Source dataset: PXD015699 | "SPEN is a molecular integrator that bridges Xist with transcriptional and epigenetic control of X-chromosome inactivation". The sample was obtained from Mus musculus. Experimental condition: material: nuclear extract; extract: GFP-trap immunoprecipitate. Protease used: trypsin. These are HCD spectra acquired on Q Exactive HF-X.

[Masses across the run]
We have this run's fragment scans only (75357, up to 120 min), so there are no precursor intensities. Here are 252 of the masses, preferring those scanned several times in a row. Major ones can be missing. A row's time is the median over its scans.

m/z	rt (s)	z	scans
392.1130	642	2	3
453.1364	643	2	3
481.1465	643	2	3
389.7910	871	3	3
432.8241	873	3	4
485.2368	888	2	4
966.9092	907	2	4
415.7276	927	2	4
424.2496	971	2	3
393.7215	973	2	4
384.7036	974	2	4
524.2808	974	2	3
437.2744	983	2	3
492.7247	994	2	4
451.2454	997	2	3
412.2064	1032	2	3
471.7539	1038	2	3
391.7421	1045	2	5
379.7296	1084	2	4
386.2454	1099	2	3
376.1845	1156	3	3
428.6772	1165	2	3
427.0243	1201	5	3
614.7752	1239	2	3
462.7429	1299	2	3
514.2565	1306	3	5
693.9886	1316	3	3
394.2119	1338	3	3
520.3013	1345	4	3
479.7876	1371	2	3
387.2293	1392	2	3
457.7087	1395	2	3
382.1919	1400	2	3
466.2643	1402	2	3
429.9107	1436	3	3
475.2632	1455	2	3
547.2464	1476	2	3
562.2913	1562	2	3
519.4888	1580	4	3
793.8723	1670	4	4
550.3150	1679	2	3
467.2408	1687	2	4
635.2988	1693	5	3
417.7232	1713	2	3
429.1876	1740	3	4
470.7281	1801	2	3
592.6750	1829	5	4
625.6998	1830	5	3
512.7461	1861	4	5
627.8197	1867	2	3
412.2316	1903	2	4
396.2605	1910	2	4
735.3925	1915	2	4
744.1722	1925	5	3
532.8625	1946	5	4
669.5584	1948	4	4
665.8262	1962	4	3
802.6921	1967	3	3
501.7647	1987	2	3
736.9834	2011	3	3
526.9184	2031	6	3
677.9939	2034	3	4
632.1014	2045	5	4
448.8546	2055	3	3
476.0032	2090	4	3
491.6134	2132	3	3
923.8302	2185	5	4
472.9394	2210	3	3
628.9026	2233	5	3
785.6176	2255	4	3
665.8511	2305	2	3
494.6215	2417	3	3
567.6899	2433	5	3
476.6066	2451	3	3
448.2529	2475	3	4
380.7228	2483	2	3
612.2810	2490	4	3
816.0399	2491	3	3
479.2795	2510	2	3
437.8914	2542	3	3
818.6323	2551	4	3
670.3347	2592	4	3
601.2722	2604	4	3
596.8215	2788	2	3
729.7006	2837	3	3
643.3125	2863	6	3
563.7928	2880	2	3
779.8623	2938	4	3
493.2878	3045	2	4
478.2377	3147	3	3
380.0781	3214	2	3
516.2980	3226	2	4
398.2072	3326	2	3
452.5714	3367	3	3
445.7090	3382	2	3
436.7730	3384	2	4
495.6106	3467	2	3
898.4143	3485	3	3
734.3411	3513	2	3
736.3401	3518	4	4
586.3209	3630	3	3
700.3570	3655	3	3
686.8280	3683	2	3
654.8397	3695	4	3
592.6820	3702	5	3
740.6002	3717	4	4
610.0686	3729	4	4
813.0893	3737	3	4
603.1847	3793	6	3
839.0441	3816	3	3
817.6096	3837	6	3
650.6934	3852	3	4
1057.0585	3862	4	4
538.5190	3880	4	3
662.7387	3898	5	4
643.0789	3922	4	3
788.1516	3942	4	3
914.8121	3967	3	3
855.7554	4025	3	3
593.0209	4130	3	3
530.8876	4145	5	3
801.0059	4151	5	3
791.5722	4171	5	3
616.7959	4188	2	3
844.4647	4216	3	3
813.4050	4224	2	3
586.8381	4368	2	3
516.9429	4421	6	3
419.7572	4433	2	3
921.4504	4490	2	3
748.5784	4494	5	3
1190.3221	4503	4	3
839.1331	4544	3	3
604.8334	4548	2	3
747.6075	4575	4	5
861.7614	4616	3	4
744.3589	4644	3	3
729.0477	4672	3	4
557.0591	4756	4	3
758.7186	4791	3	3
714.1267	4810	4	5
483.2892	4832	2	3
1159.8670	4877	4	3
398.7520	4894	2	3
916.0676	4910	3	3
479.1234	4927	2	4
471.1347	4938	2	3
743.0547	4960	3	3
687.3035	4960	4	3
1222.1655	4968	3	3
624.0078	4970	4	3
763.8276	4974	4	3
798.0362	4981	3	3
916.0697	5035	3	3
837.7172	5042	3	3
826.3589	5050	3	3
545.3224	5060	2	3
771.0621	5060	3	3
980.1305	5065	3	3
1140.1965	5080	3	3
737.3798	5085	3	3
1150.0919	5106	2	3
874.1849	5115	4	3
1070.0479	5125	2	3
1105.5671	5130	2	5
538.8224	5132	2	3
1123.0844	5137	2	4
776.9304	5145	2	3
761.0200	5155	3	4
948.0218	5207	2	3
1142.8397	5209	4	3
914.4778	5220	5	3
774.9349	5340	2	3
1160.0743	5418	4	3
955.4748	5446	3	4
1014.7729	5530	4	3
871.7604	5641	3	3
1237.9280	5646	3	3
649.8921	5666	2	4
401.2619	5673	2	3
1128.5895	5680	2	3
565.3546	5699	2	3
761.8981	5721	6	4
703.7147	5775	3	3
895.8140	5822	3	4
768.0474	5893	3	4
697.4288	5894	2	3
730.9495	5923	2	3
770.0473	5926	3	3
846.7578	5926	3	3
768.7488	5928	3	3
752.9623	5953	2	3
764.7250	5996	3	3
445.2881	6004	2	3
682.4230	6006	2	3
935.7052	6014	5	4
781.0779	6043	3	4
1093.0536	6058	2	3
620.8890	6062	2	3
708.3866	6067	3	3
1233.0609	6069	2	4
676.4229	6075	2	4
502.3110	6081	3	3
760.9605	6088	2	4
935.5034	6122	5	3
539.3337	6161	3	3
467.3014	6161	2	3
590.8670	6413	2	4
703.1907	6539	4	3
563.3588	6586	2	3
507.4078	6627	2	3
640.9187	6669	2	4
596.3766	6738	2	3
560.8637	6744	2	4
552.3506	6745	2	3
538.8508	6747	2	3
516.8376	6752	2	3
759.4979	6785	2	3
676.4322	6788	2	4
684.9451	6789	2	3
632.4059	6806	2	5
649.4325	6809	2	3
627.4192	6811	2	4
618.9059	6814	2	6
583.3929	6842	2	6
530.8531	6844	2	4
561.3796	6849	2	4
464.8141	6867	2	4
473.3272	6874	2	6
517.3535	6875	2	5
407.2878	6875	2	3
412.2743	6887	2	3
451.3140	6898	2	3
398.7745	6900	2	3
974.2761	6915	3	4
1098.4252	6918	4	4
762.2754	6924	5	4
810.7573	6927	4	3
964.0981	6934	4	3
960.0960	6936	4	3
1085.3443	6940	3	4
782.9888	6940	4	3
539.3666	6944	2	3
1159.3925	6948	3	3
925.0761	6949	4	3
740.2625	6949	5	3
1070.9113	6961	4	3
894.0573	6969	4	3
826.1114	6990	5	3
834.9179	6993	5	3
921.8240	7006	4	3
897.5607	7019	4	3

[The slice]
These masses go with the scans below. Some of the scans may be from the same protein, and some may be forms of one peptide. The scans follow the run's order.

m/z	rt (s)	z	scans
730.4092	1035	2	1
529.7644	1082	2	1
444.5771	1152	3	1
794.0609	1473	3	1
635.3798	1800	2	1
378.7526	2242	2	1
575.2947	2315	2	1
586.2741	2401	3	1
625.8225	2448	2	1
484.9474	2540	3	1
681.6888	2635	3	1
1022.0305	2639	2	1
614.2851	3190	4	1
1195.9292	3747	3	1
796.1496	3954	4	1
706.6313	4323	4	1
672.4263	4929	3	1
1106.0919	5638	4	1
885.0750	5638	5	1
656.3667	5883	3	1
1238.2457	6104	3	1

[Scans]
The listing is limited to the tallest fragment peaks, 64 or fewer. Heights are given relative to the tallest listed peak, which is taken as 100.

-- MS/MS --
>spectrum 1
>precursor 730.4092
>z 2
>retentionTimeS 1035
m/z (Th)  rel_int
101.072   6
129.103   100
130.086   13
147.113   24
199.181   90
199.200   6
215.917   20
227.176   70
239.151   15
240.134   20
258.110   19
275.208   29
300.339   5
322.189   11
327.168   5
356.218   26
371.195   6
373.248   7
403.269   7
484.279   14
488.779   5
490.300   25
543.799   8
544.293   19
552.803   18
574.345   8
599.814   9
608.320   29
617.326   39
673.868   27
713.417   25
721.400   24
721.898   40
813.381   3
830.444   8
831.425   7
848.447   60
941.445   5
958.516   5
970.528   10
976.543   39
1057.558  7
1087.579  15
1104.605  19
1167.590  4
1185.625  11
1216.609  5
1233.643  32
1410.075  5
ID: LLEQKTQESQKK (99%)
Matched peaks: 101.072 [immonium Q], 129.103 [y(1)-H2O], 130.086 [y(1)-NH3], 147.113 [y(1)], 199.181 [a(2)], 227.176 [b(2)], 258.110 [int EQ], 275.208 [y(2)], 356.218 [b(3)], 371.195 [int LEQ], 403.269 [y(3)], 484.279 [b(4)], 488.779 [y(8)++], 490.300 [y(4)], 543.799 [y(9)-H2O++], 544.293 [y(9)-NH3++], 552.803 [y(9)++], 608.320 [y(10)-H2O++], 617.326 [y(10)++], 673.868 [y(11)++], 713.417 [b(6)], 721.400 [prec-H2O++], 721.898 [prec-NH3++], 830.444 [y(7)-H2O], 831.425 [y(7)-NH3], 848.447 [y(7)], 970.528 [b(8)], 976.543 [y(8)], 1057.558 [b(9)], 1087.579 [y(9)-NH3], 1104.605 [y(9)], 1167.590 [b(10)-H2O], 1185.625 [b(10)], 1216.609 [y(10)-NH3], 1233.643 [y(10)]

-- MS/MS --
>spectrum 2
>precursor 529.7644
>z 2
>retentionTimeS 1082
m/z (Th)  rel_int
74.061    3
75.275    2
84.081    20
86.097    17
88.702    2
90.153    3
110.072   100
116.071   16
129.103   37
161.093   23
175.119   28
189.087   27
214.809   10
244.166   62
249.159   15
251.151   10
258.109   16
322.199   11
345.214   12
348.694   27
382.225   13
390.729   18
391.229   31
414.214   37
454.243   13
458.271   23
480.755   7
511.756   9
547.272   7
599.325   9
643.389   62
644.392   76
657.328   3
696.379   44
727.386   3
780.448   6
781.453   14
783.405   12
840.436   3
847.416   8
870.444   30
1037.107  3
ID: STSSPSLHSR (99%)
Matched peaks: 74.061 [immonium T], 86.097 [immonium L/I], 110.072 [immonium H], 161.093 [a(2)], 175.119 [y(1)], 189.087 [b(2)], 258.109 [b(3)-H2O], 348.694 [y(6)++], 599.325 [y(5)], 696.379 [y(6)], 783.405 [y(7)], 870.444 [y(8)]

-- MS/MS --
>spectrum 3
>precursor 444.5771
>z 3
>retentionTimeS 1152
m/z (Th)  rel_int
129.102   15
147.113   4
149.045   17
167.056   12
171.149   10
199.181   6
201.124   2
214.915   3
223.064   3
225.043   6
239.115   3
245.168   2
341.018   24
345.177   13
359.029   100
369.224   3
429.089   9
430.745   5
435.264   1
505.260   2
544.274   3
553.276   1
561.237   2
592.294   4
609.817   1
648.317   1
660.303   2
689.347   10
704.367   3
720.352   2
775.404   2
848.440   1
Compared with scan 1, the neutral mass is about 128.09 Da lighter. Shared peaks include scan 1's y(1). Moved by the same mass, divided by the ion's charge: scan 1's y(7) to 720.352 (y(6) here), y(8) to 848.440 (y(7) here), y(10)++ to 553.276 (y(9)++ here), y(11)++ to 609.817 (y(10)++ here).
ID: LLEQKTQESQK (90%)
Matched peaks: 129.102 [y(1)-H2O], 147.113 [y(1)], 199.181 [a(2)], 345.177 [y(3)-NH3], 544.274 [y(9)-H2O++], 553.276 [y(9)++], 609.817 [y(10)++], 720.352 [y(6)], 848.440 [y(7)]

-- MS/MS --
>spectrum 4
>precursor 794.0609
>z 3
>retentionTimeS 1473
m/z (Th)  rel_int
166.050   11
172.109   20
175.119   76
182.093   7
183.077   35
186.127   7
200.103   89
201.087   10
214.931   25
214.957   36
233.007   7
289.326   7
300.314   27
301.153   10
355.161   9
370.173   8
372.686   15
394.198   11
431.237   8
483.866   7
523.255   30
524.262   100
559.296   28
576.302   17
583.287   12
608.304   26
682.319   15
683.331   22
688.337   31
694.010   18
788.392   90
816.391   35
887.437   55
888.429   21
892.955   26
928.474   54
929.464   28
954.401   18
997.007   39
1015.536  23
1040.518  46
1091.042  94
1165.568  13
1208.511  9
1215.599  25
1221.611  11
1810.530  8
ID: AQTSHANLRADAEKAQEQQQR (99%)
Matched peaks: 172.109 [a(2)], 175.119 [y(1)], 182.093 [b(2)-H2O], 183.077 [b(2)-NH3], 200.103 [b(2)], 201.087 [int AE], 301.153 [b(3)], 370.173 [b(4)-H2O], 431.237 [y(3)], 559.296 [y(4)], 583.287 [b(11)++], 608.304 [y(10)++], 683.331 [b(13)++], 688.337 [y(5)], 788.392 [prec-NH3+++], 816.391 [y(6)], 887.437 [y(7)], 892.955 [y(15)++], 928.474 [y(16)++], 997.007 [y(17)++], 1015.536 [y(8)], 1040.518 [y(18)++], 1091.042 [y(19)++], 1165.568 [b(11)], 1215.599 [y(10)]

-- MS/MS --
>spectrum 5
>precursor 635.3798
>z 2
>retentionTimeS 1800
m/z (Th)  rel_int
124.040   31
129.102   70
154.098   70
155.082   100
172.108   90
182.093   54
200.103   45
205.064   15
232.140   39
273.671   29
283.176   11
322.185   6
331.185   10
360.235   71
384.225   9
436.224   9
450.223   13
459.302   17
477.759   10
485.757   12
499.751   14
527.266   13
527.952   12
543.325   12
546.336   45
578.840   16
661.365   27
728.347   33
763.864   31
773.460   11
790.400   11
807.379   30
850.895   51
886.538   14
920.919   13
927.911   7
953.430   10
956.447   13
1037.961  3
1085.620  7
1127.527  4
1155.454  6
ID: IAAQLLKQEQK (90%)
Matched peaks: 129.102 [y(1)-H2O], 384.225 [b(4)], 543.325 [y(9)++], 578.840 [y(10)++], 773.460 [y(6)], 886.538 [y(7)], 1085.620 [y(9)]

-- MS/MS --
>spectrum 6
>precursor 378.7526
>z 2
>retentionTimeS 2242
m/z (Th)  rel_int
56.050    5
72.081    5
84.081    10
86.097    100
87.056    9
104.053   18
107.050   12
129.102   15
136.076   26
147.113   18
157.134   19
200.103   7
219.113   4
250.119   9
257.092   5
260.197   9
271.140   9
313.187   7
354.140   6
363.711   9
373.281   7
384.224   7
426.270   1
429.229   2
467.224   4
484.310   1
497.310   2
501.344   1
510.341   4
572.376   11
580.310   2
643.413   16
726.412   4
Compared with scan 5, this peptide measures about 513.25 Da lighter. Shared peaks include scan 5's b(4). Shifted by that mass: that scan's y(7) to 373.281 (y(3) here), y(9) to 572.376 (y(5) here).
ID: IAAQLLK (99%)
Matched peaks: 84.081 [immonium K-NH3], 86.097 [immonium L/I], 129.102 [y(1)-H2O], 147.113 [y(1)], 157.134 [a(2)], 200.103 [int AQ], 260.197 [y(2)], 271.140 [int AAQ], 313.187 [int AQL], 373.281 [y(3)], 384.224 [b(4)], 426.270 [int AQLL], 484.310 [y(4)-NH3], 497.310 [b(5)], 501.344 [y(4)], 572.376 [y(5)], 643.413 [y(6)]

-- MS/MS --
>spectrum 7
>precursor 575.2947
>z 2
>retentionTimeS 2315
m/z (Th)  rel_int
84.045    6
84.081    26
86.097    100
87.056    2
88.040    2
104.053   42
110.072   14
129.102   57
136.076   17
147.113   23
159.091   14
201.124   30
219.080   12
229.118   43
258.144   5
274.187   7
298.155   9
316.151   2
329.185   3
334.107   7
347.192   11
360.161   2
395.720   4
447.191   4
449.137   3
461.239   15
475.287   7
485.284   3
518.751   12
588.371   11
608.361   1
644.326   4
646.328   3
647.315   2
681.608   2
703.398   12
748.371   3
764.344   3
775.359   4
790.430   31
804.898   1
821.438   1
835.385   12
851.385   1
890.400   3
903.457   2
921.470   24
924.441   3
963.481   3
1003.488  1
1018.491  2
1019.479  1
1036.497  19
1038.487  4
ID: LDMSDLKAEK (99%)
Matched peaks: 84.045 [immonium E-H2O], 84.081 [immonium K-NH3], 86.097 [immonium L/I], 88.040 [immonium D], 104.053 [immonium M], 129.102 [y(1)-H2O], 147.113 [y(1)], 201.124 [a(2)], 219.080 [int MS], 229.118 [b(2)], 258.144 [y(2)-H2O], 316.151 [int SDL], 329.185 [y(3)-H2O], 334.107 [int DMS], 347.192 [y(3)], 360.161 [b(3)], 395.720 [y(7)++], 447.191 [b(4)], 449.137 [int DMSD], 461.239 [y(8)++], 475.287 [y(4)], 518.751 [y(9)++], 588.371 [y(5)], 703.398 [y(6)], 790.430 [y(7)], 903.457 [y(8)-H2O], 921.470 [y(8)], 1018.491 [y(9)-H2O], 1019.479 [y(9)-NH3], 1036.497 [y(9)]

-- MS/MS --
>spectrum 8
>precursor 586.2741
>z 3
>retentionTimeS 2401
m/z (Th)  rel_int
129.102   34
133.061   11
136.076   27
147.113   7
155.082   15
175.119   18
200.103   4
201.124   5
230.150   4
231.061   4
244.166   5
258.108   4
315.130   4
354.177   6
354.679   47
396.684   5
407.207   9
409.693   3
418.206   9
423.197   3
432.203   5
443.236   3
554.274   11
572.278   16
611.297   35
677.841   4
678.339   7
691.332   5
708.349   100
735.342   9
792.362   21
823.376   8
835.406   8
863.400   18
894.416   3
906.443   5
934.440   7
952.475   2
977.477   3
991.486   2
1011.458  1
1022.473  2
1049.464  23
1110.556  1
ID: ASRQEYGAADPGFTMR (99%)
Matched peaks: 136.076 [immonium Y], 155.082 [int PG], 175.119 [y(1)], 200.103 [int GAA], 258.108 [int QE], 315.130 [int GAAD], 354.679 [y(6)++], 396.684 [b(7)++], 407.207 [y(3)], 423.197 [b(8)-H2O++], 432.203 [b(8)++], 443.236 [b(4)], 554.274 [y(4)], 572.278 [b(5)], 611.297 [y(5)], 708.349 [y(6)], 735.342 [b(6)], 792.362 [b(7)], 823.376 [y(7)], 835.406 [a(8)], 863.400 [b(8)], 894.416 [y(8)], 906.443 [a(9)], 934.440 [b(9)], 1022.473 [y(10)], 1049.464 [b(10)]

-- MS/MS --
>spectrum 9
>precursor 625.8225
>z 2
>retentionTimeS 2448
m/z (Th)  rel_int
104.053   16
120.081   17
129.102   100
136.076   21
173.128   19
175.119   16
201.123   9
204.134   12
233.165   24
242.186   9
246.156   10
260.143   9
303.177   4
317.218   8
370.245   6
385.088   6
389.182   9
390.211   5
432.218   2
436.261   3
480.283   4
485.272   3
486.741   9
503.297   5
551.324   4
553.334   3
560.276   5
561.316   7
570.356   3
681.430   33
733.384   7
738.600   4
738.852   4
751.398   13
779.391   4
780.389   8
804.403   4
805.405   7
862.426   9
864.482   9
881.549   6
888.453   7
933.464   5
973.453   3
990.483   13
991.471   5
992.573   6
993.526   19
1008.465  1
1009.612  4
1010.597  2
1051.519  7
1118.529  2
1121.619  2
ID: FIQETELSQR (99%)
Matched peaks: 120.081 [immonium F], 175.119 [y(1)], 233.165 [a(2)], 303.177 [y(2)], 390.211 [y(3)], 486.741 [y(8)-H2O++], 503.297 [y(4)], 733.384 [y(6)], 862.426 [y(7)], 973.453 [y(8)-NH3], 990.483 [y(8)]
Likely interfering peptide: LKQSLPPGLAVK, 2+, precursor 625.90. Ions: 242.186 [b(2)], 317.218 [y(3)], 370.245 [b(3)], 570.356 [b(5)], 681.430 [y(7)], 881.549 [y(9)]

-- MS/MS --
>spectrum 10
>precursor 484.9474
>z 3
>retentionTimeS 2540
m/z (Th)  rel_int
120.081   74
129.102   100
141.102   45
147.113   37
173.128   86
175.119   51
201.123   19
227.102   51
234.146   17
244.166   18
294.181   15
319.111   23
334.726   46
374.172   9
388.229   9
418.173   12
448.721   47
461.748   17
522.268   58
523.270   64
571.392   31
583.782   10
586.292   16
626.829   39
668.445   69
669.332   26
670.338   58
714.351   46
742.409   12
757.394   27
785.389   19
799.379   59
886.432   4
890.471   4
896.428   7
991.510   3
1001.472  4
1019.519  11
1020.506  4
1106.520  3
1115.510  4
ID: SRAEAAAGAPGIILR (90%)
Matched peaks: 175.119 [y(1)], 334.726 [y(6)++], 571.392 [y(5)], 586.292 [b(6)], 668.445 [y(6)], 714.351 [b(8)], 757.394 [a(9)], 785.389 [b(9)]

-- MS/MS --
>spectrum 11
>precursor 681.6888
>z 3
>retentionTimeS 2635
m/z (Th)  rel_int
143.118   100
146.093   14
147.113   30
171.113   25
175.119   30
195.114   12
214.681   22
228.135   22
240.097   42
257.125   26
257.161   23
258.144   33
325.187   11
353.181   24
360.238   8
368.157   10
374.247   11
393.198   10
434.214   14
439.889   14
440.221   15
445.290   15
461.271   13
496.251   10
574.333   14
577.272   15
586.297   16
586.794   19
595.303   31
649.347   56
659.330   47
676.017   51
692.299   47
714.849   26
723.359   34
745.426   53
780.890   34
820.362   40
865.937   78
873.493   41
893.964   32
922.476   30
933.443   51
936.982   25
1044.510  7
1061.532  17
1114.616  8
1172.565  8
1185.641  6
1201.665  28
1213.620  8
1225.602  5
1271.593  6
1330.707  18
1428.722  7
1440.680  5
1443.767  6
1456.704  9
ID: GINSNNLESQLQATQAARK (99%)
Matched peaks: 143.118 [a(2)], 147.113 [y(1)], 171.113 [b(2)], 257.161 [a(3)], 374.247 [y(3)], 445.290 [y(4)], 676.017 [prec-NH3+++], 745.426 [y(7)], 873.493 [y(8)], 936.982 [y(17)++], 1114.616 [y(10)], 1201.665 [y(11)], 1330.707 [y(12)], 1443.767 [y(13)]

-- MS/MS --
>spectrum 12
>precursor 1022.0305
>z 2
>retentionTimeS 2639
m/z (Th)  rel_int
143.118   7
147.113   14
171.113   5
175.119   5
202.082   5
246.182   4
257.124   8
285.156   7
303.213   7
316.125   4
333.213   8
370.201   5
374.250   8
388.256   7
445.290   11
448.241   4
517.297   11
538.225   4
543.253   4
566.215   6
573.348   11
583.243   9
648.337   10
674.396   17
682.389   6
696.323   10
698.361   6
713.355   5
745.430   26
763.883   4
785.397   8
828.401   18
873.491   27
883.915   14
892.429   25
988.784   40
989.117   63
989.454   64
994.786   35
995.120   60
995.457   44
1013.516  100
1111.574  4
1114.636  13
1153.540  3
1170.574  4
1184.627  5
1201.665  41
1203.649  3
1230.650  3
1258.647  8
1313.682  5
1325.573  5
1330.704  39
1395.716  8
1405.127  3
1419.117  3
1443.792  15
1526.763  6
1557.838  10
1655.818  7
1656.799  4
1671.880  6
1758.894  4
The same neutral mass as scan 11, at another charge and at about the same time. The peaks in common include scan 11's y(3), y(4), y(7), y(8), y(10), y(11), y(12) and y(13).
ID: GINSNNLESQLQATQAARK (99%)
Matched peaks: 143.118 [a(2)], 147.113 [y(1)], 171.113 [b(2)], 202.082 [int NS], 285.156 [b(3)], 303.213 [y(2)], 316.125 [int NSN], 374.250 [y(3)], 445.290 [y(4)], 573.348 [y(5)], 583.243 [b(6)-NH3], 674.396 [y(6)], 696.323 [b(7)-NH3], 713.355 [b(7)], 745.430 [y(7)], 873.491 [y(8)], 1013.516 [prec-NH3++], 1114.636 [y(10)], 1153.540 [b(11)-NH3], 1170.574 [b(11)], 1184.627 [y(11)-NH3], 1201.665 [y(11)], 1313.682 [y(12)-NH3], 1330.704 [y(12)], 1443.792 [y(13)], 1557.838 [y(14)], 1671.880 [y(15)], 1758.894 [y(16)]

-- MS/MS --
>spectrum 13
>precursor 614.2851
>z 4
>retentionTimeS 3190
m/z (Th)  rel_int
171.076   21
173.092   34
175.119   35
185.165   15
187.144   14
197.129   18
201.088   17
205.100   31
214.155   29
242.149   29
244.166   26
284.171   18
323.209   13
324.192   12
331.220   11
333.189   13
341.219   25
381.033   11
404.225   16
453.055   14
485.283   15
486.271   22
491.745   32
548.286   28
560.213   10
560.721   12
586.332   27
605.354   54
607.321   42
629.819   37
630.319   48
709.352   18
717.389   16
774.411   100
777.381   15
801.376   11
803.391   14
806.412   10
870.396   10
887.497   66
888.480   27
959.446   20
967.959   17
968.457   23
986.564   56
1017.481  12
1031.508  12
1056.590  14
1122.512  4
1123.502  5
ID: no reliable match

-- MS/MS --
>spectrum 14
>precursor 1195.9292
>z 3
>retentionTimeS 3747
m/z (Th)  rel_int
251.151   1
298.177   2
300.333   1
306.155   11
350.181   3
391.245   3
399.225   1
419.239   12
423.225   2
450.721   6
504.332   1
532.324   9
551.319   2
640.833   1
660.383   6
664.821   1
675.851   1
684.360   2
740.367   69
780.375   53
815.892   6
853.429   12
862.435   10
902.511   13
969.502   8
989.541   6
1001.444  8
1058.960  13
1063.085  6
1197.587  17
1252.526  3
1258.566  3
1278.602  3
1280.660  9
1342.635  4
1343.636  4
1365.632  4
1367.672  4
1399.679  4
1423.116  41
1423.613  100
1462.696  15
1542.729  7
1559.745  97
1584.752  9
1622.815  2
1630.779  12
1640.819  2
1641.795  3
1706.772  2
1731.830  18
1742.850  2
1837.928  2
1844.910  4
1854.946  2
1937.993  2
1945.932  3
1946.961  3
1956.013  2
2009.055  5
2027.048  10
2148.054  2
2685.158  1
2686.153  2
ID: PAHILQEISGAYSATTTITAPPSGGQQNGGEKFEK (99%)
Matched peaks: 251.151 [int HI], 306.155 [b(3)], 391.245 [a(4)], 419.239 [b(4)], 423.225 [y(3)], 504.332 [a(5)], 532.324 [b(5)], 551.319 [y(4)], 640.833 [b(12)++], 660.383 [b(6)], 684.360 [b(13)++], 780.375 [y(15)++], 815.892 [y(16)++], 862.435 [b(17)-H2O++], 902.511 [b(8)], 969.502 [b(19)-H2O++], 989.541 [b(9)], 1278.602 [y(12)], 1280.660 [b(12)], 1342.635 [y(27)++], 1365.632 [y(13)], 1367.672 [b(13)], 1462.696 [y(14)], 1542.729 [y(15)-NH3], 1559.745 [y(15)], 1622.815 [b(16)-H2O], 1630.779 [y(16)], 1640.819 [b(16)], 1731.830 [y(17)], 1837.928 [b(18)-NH3], 1844.910 [y(18)], 1854.946 [b(18)], 1937.993 [b(19)-H2O], 1945.932 [y(19)], 1956.013 [b(19)], 2009.055 [b(20)-H2O], 2027.048 [b(20)], 2148.054 [y(21)]

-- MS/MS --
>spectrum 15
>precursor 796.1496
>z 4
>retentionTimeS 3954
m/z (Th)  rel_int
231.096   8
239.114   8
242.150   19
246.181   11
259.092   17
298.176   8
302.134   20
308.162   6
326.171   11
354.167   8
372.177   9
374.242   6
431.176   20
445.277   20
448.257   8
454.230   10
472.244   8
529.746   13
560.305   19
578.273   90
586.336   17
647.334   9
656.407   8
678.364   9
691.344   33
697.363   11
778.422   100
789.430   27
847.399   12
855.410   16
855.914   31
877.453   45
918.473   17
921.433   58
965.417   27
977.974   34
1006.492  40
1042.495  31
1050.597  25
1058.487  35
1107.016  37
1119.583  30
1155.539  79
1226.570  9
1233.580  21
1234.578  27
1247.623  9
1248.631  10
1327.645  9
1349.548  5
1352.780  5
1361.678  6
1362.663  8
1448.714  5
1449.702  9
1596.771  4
Against scan 14, this peptide measures about 404.20 Da lighter. Moved by the same mass, divided by the ion's charge: that scan's y(14) to 1058.487 (y(11) here), y(15) to 1155.539 (y(12) here), y(15)++ to 578.273 (y(12)++ here), y(16) to 1226.570 (y(13) here).
ID: PAHILQEISGAYSATTTITAPPSGGQQNGGEK (60%); else none of these (40%)
Matched peaks: 529.746 [y(11)++], 578.273 [y(12)++], 789.430 [b(7)], 1058.487 [y(11)], 1155.539 [y(12)], 1226.570 [y(13)]

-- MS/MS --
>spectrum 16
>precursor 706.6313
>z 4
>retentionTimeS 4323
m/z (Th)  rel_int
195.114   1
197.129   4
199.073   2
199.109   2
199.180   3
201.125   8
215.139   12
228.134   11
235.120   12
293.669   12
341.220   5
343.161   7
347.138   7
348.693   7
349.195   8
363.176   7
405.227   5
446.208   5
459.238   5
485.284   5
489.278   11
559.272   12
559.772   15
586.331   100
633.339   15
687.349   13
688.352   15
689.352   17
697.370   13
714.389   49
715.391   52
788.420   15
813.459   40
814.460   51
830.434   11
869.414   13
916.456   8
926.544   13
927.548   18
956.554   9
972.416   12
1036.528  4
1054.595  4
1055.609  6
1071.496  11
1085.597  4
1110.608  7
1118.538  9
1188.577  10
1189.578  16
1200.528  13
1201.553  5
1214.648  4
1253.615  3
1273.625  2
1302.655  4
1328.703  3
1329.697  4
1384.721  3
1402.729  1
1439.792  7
ID: LEPHQPGPGSASILPKEEPLLLDMVR (60%); else none of these (40%)
Matched peaks: 215.139 [a(2)], 405.227 [y(3)], 459.238 [b(4)-H2O], 633.339 [y(5)], 956.554 [y(8)], 1085.597 [y(9)], 1214.648 [y(10)], 1253.615 [b(13)-H2O], 1384.721 [b(14)], 1439.792 [y(12)]

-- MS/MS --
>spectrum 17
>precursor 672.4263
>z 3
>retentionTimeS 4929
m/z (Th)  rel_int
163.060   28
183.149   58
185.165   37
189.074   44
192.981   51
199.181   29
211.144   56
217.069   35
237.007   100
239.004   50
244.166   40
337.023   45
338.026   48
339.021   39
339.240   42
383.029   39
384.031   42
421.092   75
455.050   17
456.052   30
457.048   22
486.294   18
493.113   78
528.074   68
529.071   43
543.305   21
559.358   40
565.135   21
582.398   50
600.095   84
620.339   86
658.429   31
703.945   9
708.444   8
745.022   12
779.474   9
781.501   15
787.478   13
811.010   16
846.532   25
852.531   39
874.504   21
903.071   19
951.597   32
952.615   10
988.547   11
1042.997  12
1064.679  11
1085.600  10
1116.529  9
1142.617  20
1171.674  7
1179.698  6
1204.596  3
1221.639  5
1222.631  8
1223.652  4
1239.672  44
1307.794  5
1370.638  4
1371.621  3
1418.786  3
ID: LPLATIVKDLVAQAPLKPK (99%)
Matched peaks: 183.149 [a(2)], 211.144 [b(2)], 244.166 [y(2)], 339.240 [int PLK], 582.398 [y(5)], 703.945 [y(13)++], 708.444 [b(14)-H2O++], 781.501 [y(7)], 811.010 [y(15)++], 846.532 [y(16)++], 852.531 [y(8)], 903.071 [y(17)++], 951.597 [b(9)], 1064.679 [b(10)], 1179.698 [y(11)], 1307.794 [y(12)]

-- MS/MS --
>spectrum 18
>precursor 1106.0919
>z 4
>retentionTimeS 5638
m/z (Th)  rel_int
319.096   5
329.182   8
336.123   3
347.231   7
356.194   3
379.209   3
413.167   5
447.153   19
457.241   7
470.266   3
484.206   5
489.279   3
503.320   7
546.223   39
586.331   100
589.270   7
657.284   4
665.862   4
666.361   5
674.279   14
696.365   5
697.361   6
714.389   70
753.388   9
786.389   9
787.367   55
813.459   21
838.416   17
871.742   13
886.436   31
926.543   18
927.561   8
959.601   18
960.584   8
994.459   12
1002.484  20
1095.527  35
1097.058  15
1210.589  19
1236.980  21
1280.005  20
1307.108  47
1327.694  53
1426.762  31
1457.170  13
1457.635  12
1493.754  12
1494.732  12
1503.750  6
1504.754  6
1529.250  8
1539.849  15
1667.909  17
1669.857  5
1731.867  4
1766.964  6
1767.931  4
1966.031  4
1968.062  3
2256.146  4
ID: TNIQKEATWTMSNITAGRQDQIQQVVNHGLVPFLVGVLSK (60%); else none of these (40%)
Matched peaks: 329.182 [b(3)], 347.231 [y(3)], 457.241 [b(4)], 503.320 [y(5)], 696.365 [b(6)-H2O], 697.361 [b(6)-NH3], 714.389 [b(6)], 959.601 [y(9)], 1002.484 [b(18)++], 1731.867 [b(31)++]

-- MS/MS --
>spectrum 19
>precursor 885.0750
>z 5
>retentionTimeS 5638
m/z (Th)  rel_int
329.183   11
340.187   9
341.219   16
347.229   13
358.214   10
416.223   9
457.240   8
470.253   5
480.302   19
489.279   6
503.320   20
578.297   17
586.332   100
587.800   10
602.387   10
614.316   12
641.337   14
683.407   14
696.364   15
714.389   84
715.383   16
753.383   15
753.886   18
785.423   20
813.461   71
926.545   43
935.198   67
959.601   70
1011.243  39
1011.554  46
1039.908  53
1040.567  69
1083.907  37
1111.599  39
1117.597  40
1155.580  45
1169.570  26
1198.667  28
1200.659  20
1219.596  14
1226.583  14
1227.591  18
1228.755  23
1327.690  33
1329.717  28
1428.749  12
ID: TNIQKEATWTMSNITAGRQDQIQQVVNHGLVPFLVGVLSK (90%)
Matched peaks: 329.183 [b(3)], 347.229 [y(3)], 358.214 [int PFL], 457.240 [b(4)], 480.302 [y(9)++], 503.320 [y(5)], 578.297 [b(10)-H2O++], 602.387 [y(6)], 683.407 [y(13)++], 696.364 [b(6)-H2O], 714.389 [b(6)], 785.423 [b(7)], 935.198 [y(26)+++], 959.601 [y(9)], 1039.908 [y(29)+++], 1155.580 [b(10)-H2O], 1200.659 [y(22)-H2O++], 1228.755 [y(12)]

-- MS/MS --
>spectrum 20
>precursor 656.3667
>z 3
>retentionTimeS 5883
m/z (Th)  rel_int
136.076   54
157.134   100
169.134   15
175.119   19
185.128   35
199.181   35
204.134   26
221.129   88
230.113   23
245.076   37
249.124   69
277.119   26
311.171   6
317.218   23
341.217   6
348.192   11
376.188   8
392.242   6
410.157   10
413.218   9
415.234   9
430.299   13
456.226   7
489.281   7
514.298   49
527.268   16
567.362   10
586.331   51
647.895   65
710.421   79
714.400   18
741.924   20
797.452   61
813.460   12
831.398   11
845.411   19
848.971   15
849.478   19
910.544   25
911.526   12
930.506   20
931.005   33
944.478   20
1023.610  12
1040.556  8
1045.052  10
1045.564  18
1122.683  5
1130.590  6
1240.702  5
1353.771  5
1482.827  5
ID: LLGSMDEVVLLSPVPELR (90%)
Matched peaks: 175.119 [y(1)], 199.181 [a(2)], 514.298 [y(4)], 710.421 [y(6)], 797.452 [y(7)], 845.411 [b(8)], 910.544 [y(8)], 944.478 [b(9)], 1023.610 [y(9)], 1122.683 [y(10)]

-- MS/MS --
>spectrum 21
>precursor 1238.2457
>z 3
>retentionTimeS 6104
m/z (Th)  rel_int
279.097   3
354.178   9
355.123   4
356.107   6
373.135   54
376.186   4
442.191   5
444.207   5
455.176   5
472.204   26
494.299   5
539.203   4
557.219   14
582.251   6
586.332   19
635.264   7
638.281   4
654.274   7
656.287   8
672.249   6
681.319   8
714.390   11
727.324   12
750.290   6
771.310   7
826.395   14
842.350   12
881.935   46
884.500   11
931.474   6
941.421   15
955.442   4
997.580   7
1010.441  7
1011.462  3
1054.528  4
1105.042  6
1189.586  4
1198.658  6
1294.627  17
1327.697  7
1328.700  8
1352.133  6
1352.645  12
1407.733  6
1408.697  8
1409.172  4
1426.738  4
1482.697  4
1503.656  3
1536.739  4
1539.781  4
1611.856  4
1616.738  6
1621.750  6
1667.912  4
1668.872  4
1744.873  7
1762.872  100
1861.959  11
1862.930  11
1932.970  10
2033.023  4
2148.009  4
ID: DQEVYDFIDPNTEDVAVPEEGDTHIGSFVSFLK (90%)
Matched peaks: 279.097 [int YD], 355.123 [b(3)-H2O], 356.107 [b(3)-NH3], 373.135 [b(3)], 376.186 [int DFI], 442.191 [int PNTE], 444.207 [a(4)], 455.176 [b(4)-NH3], 472.204 [b(4)], 494.299 [y(4)], 557.219 [int PNTED], 635.264 [b(5)], 656.287 [int PNTEDV], 750.290 [b(6)], 881.935 [y(16)++], 884.500 [y(8)], 931.474 [y(17)++], 997.580 [y(9)], 1010.441 [b(8)], 1294.627 [y(24)++], 1352.133 [y(25)++], 1352.645 [y(25)++ M+1], 1407.733 [y(13)], 1408.697 [y(26)++], 1536.739 [y(14)], 1744.873 [y(16)-H2O], 1762.872 [y(16)], 1861.959 [y(17)], 1932.970 [y(18)]

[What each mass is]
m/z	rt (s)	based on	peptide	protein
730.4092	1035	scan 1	LLEQKTQESQKK	Znf207
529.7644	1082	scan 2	STSSPSLHSR	Anapc1
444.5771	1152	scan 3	LLEQKTQESQK	Znf207
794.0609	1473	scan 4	AQTSHANLRADAEKAQEQQQR	Rrbp1
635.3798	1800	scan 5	IAAQLLKQEQK	Lrch2
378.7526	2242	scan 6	IAAQLLK	Lrch2
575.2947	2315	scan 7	LDMSDLKAEK	Scd2 (or a close relative)
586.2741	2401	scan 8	ASRQEYGAADPGFTMR	Lrch2
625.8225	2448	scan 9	FIQETELSQR	Ncaph2
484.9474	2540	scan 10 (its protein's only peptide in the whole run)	SRAEAAAGAPGIILR	Psmc3ip (rests on one peptide)
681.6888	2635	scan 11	GINSNNLESQLQATQAARK	Kpna2
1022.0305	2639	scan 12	GINSNNLESQLQATQAARK	Kpna2
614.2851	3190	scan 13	not assigned	-
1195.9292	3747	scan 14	PAHILQEISGAYSATTTITAPPSGGQQNGGEKFEK	Scd2
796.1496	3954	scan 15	PAHILQEISGAYSATTTITAPPSGGQQNGGEK (uncertain)	Scd2, if the peptide is right
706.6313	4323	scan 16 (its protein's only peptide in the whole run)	LEPHQPGPGSASILPKEEPLLLDMVR (uncertain)	Hunk, if the peptide is right (rests on one peptide)
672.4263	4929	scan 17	LPLATIVKDLVAQAPLKPK	Mta2
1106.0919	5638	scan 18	TNIQKEATWTMSNITAGRQDQIQQVVNHGLVPFLVGVLSK (uncertain)	Kpna2, if the peptide is right
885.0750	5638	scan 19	TNIQKEATWTMSNITAGRQDQIQQVVNHGLVPFLVGVLSK	Kpna2
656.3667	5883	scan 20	LLGSMDEVVLLSPVPELR	Anapc1
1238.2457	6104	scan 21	DQEVYDFIDPNTEDVAVPEEGDTHIGSFVSFLK	Lrch2

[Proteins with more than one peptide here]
- Scans 1 and 3: 2 peptides of BUB3-interacting and GLEBS motif-containing protein ZNF207 (Znf207, Q9JMD0). These scans cover residues 96-107 of its 495 residues.
- Scans 2 and 20: 2 peptides of Anaphase-promoting complex subunit 1 (Anapc1, P53995). These scans cover residues 331-340 and 544-561 of its 1944 residues.
- Scans 5, 6, 8 and 21: 4 peptides of Leucine-rich repeat and calponin homology domain-containing protein 2 (Lrch2, Q3UMG5). These scans cover residues 408-440, 484-494 and 629-644 of its 773 residues.
- Scans 7 and 14: 2 peptides of Stearoyl-CoA desaturase 2 (Scd2, P13011). These scans cover residues 2-36 and 199-208 of its 358 residues. 1 of the peptides could also come from a close relative. Scan 15 may belong here too.
- Scans 11, 12 and 19: 2 peptides of Importin subunit alpha-1 (Kpna2, P52293). These scans cover residues 84-102 and 349-388 of its 529 residues. Scan 18 may belong here too.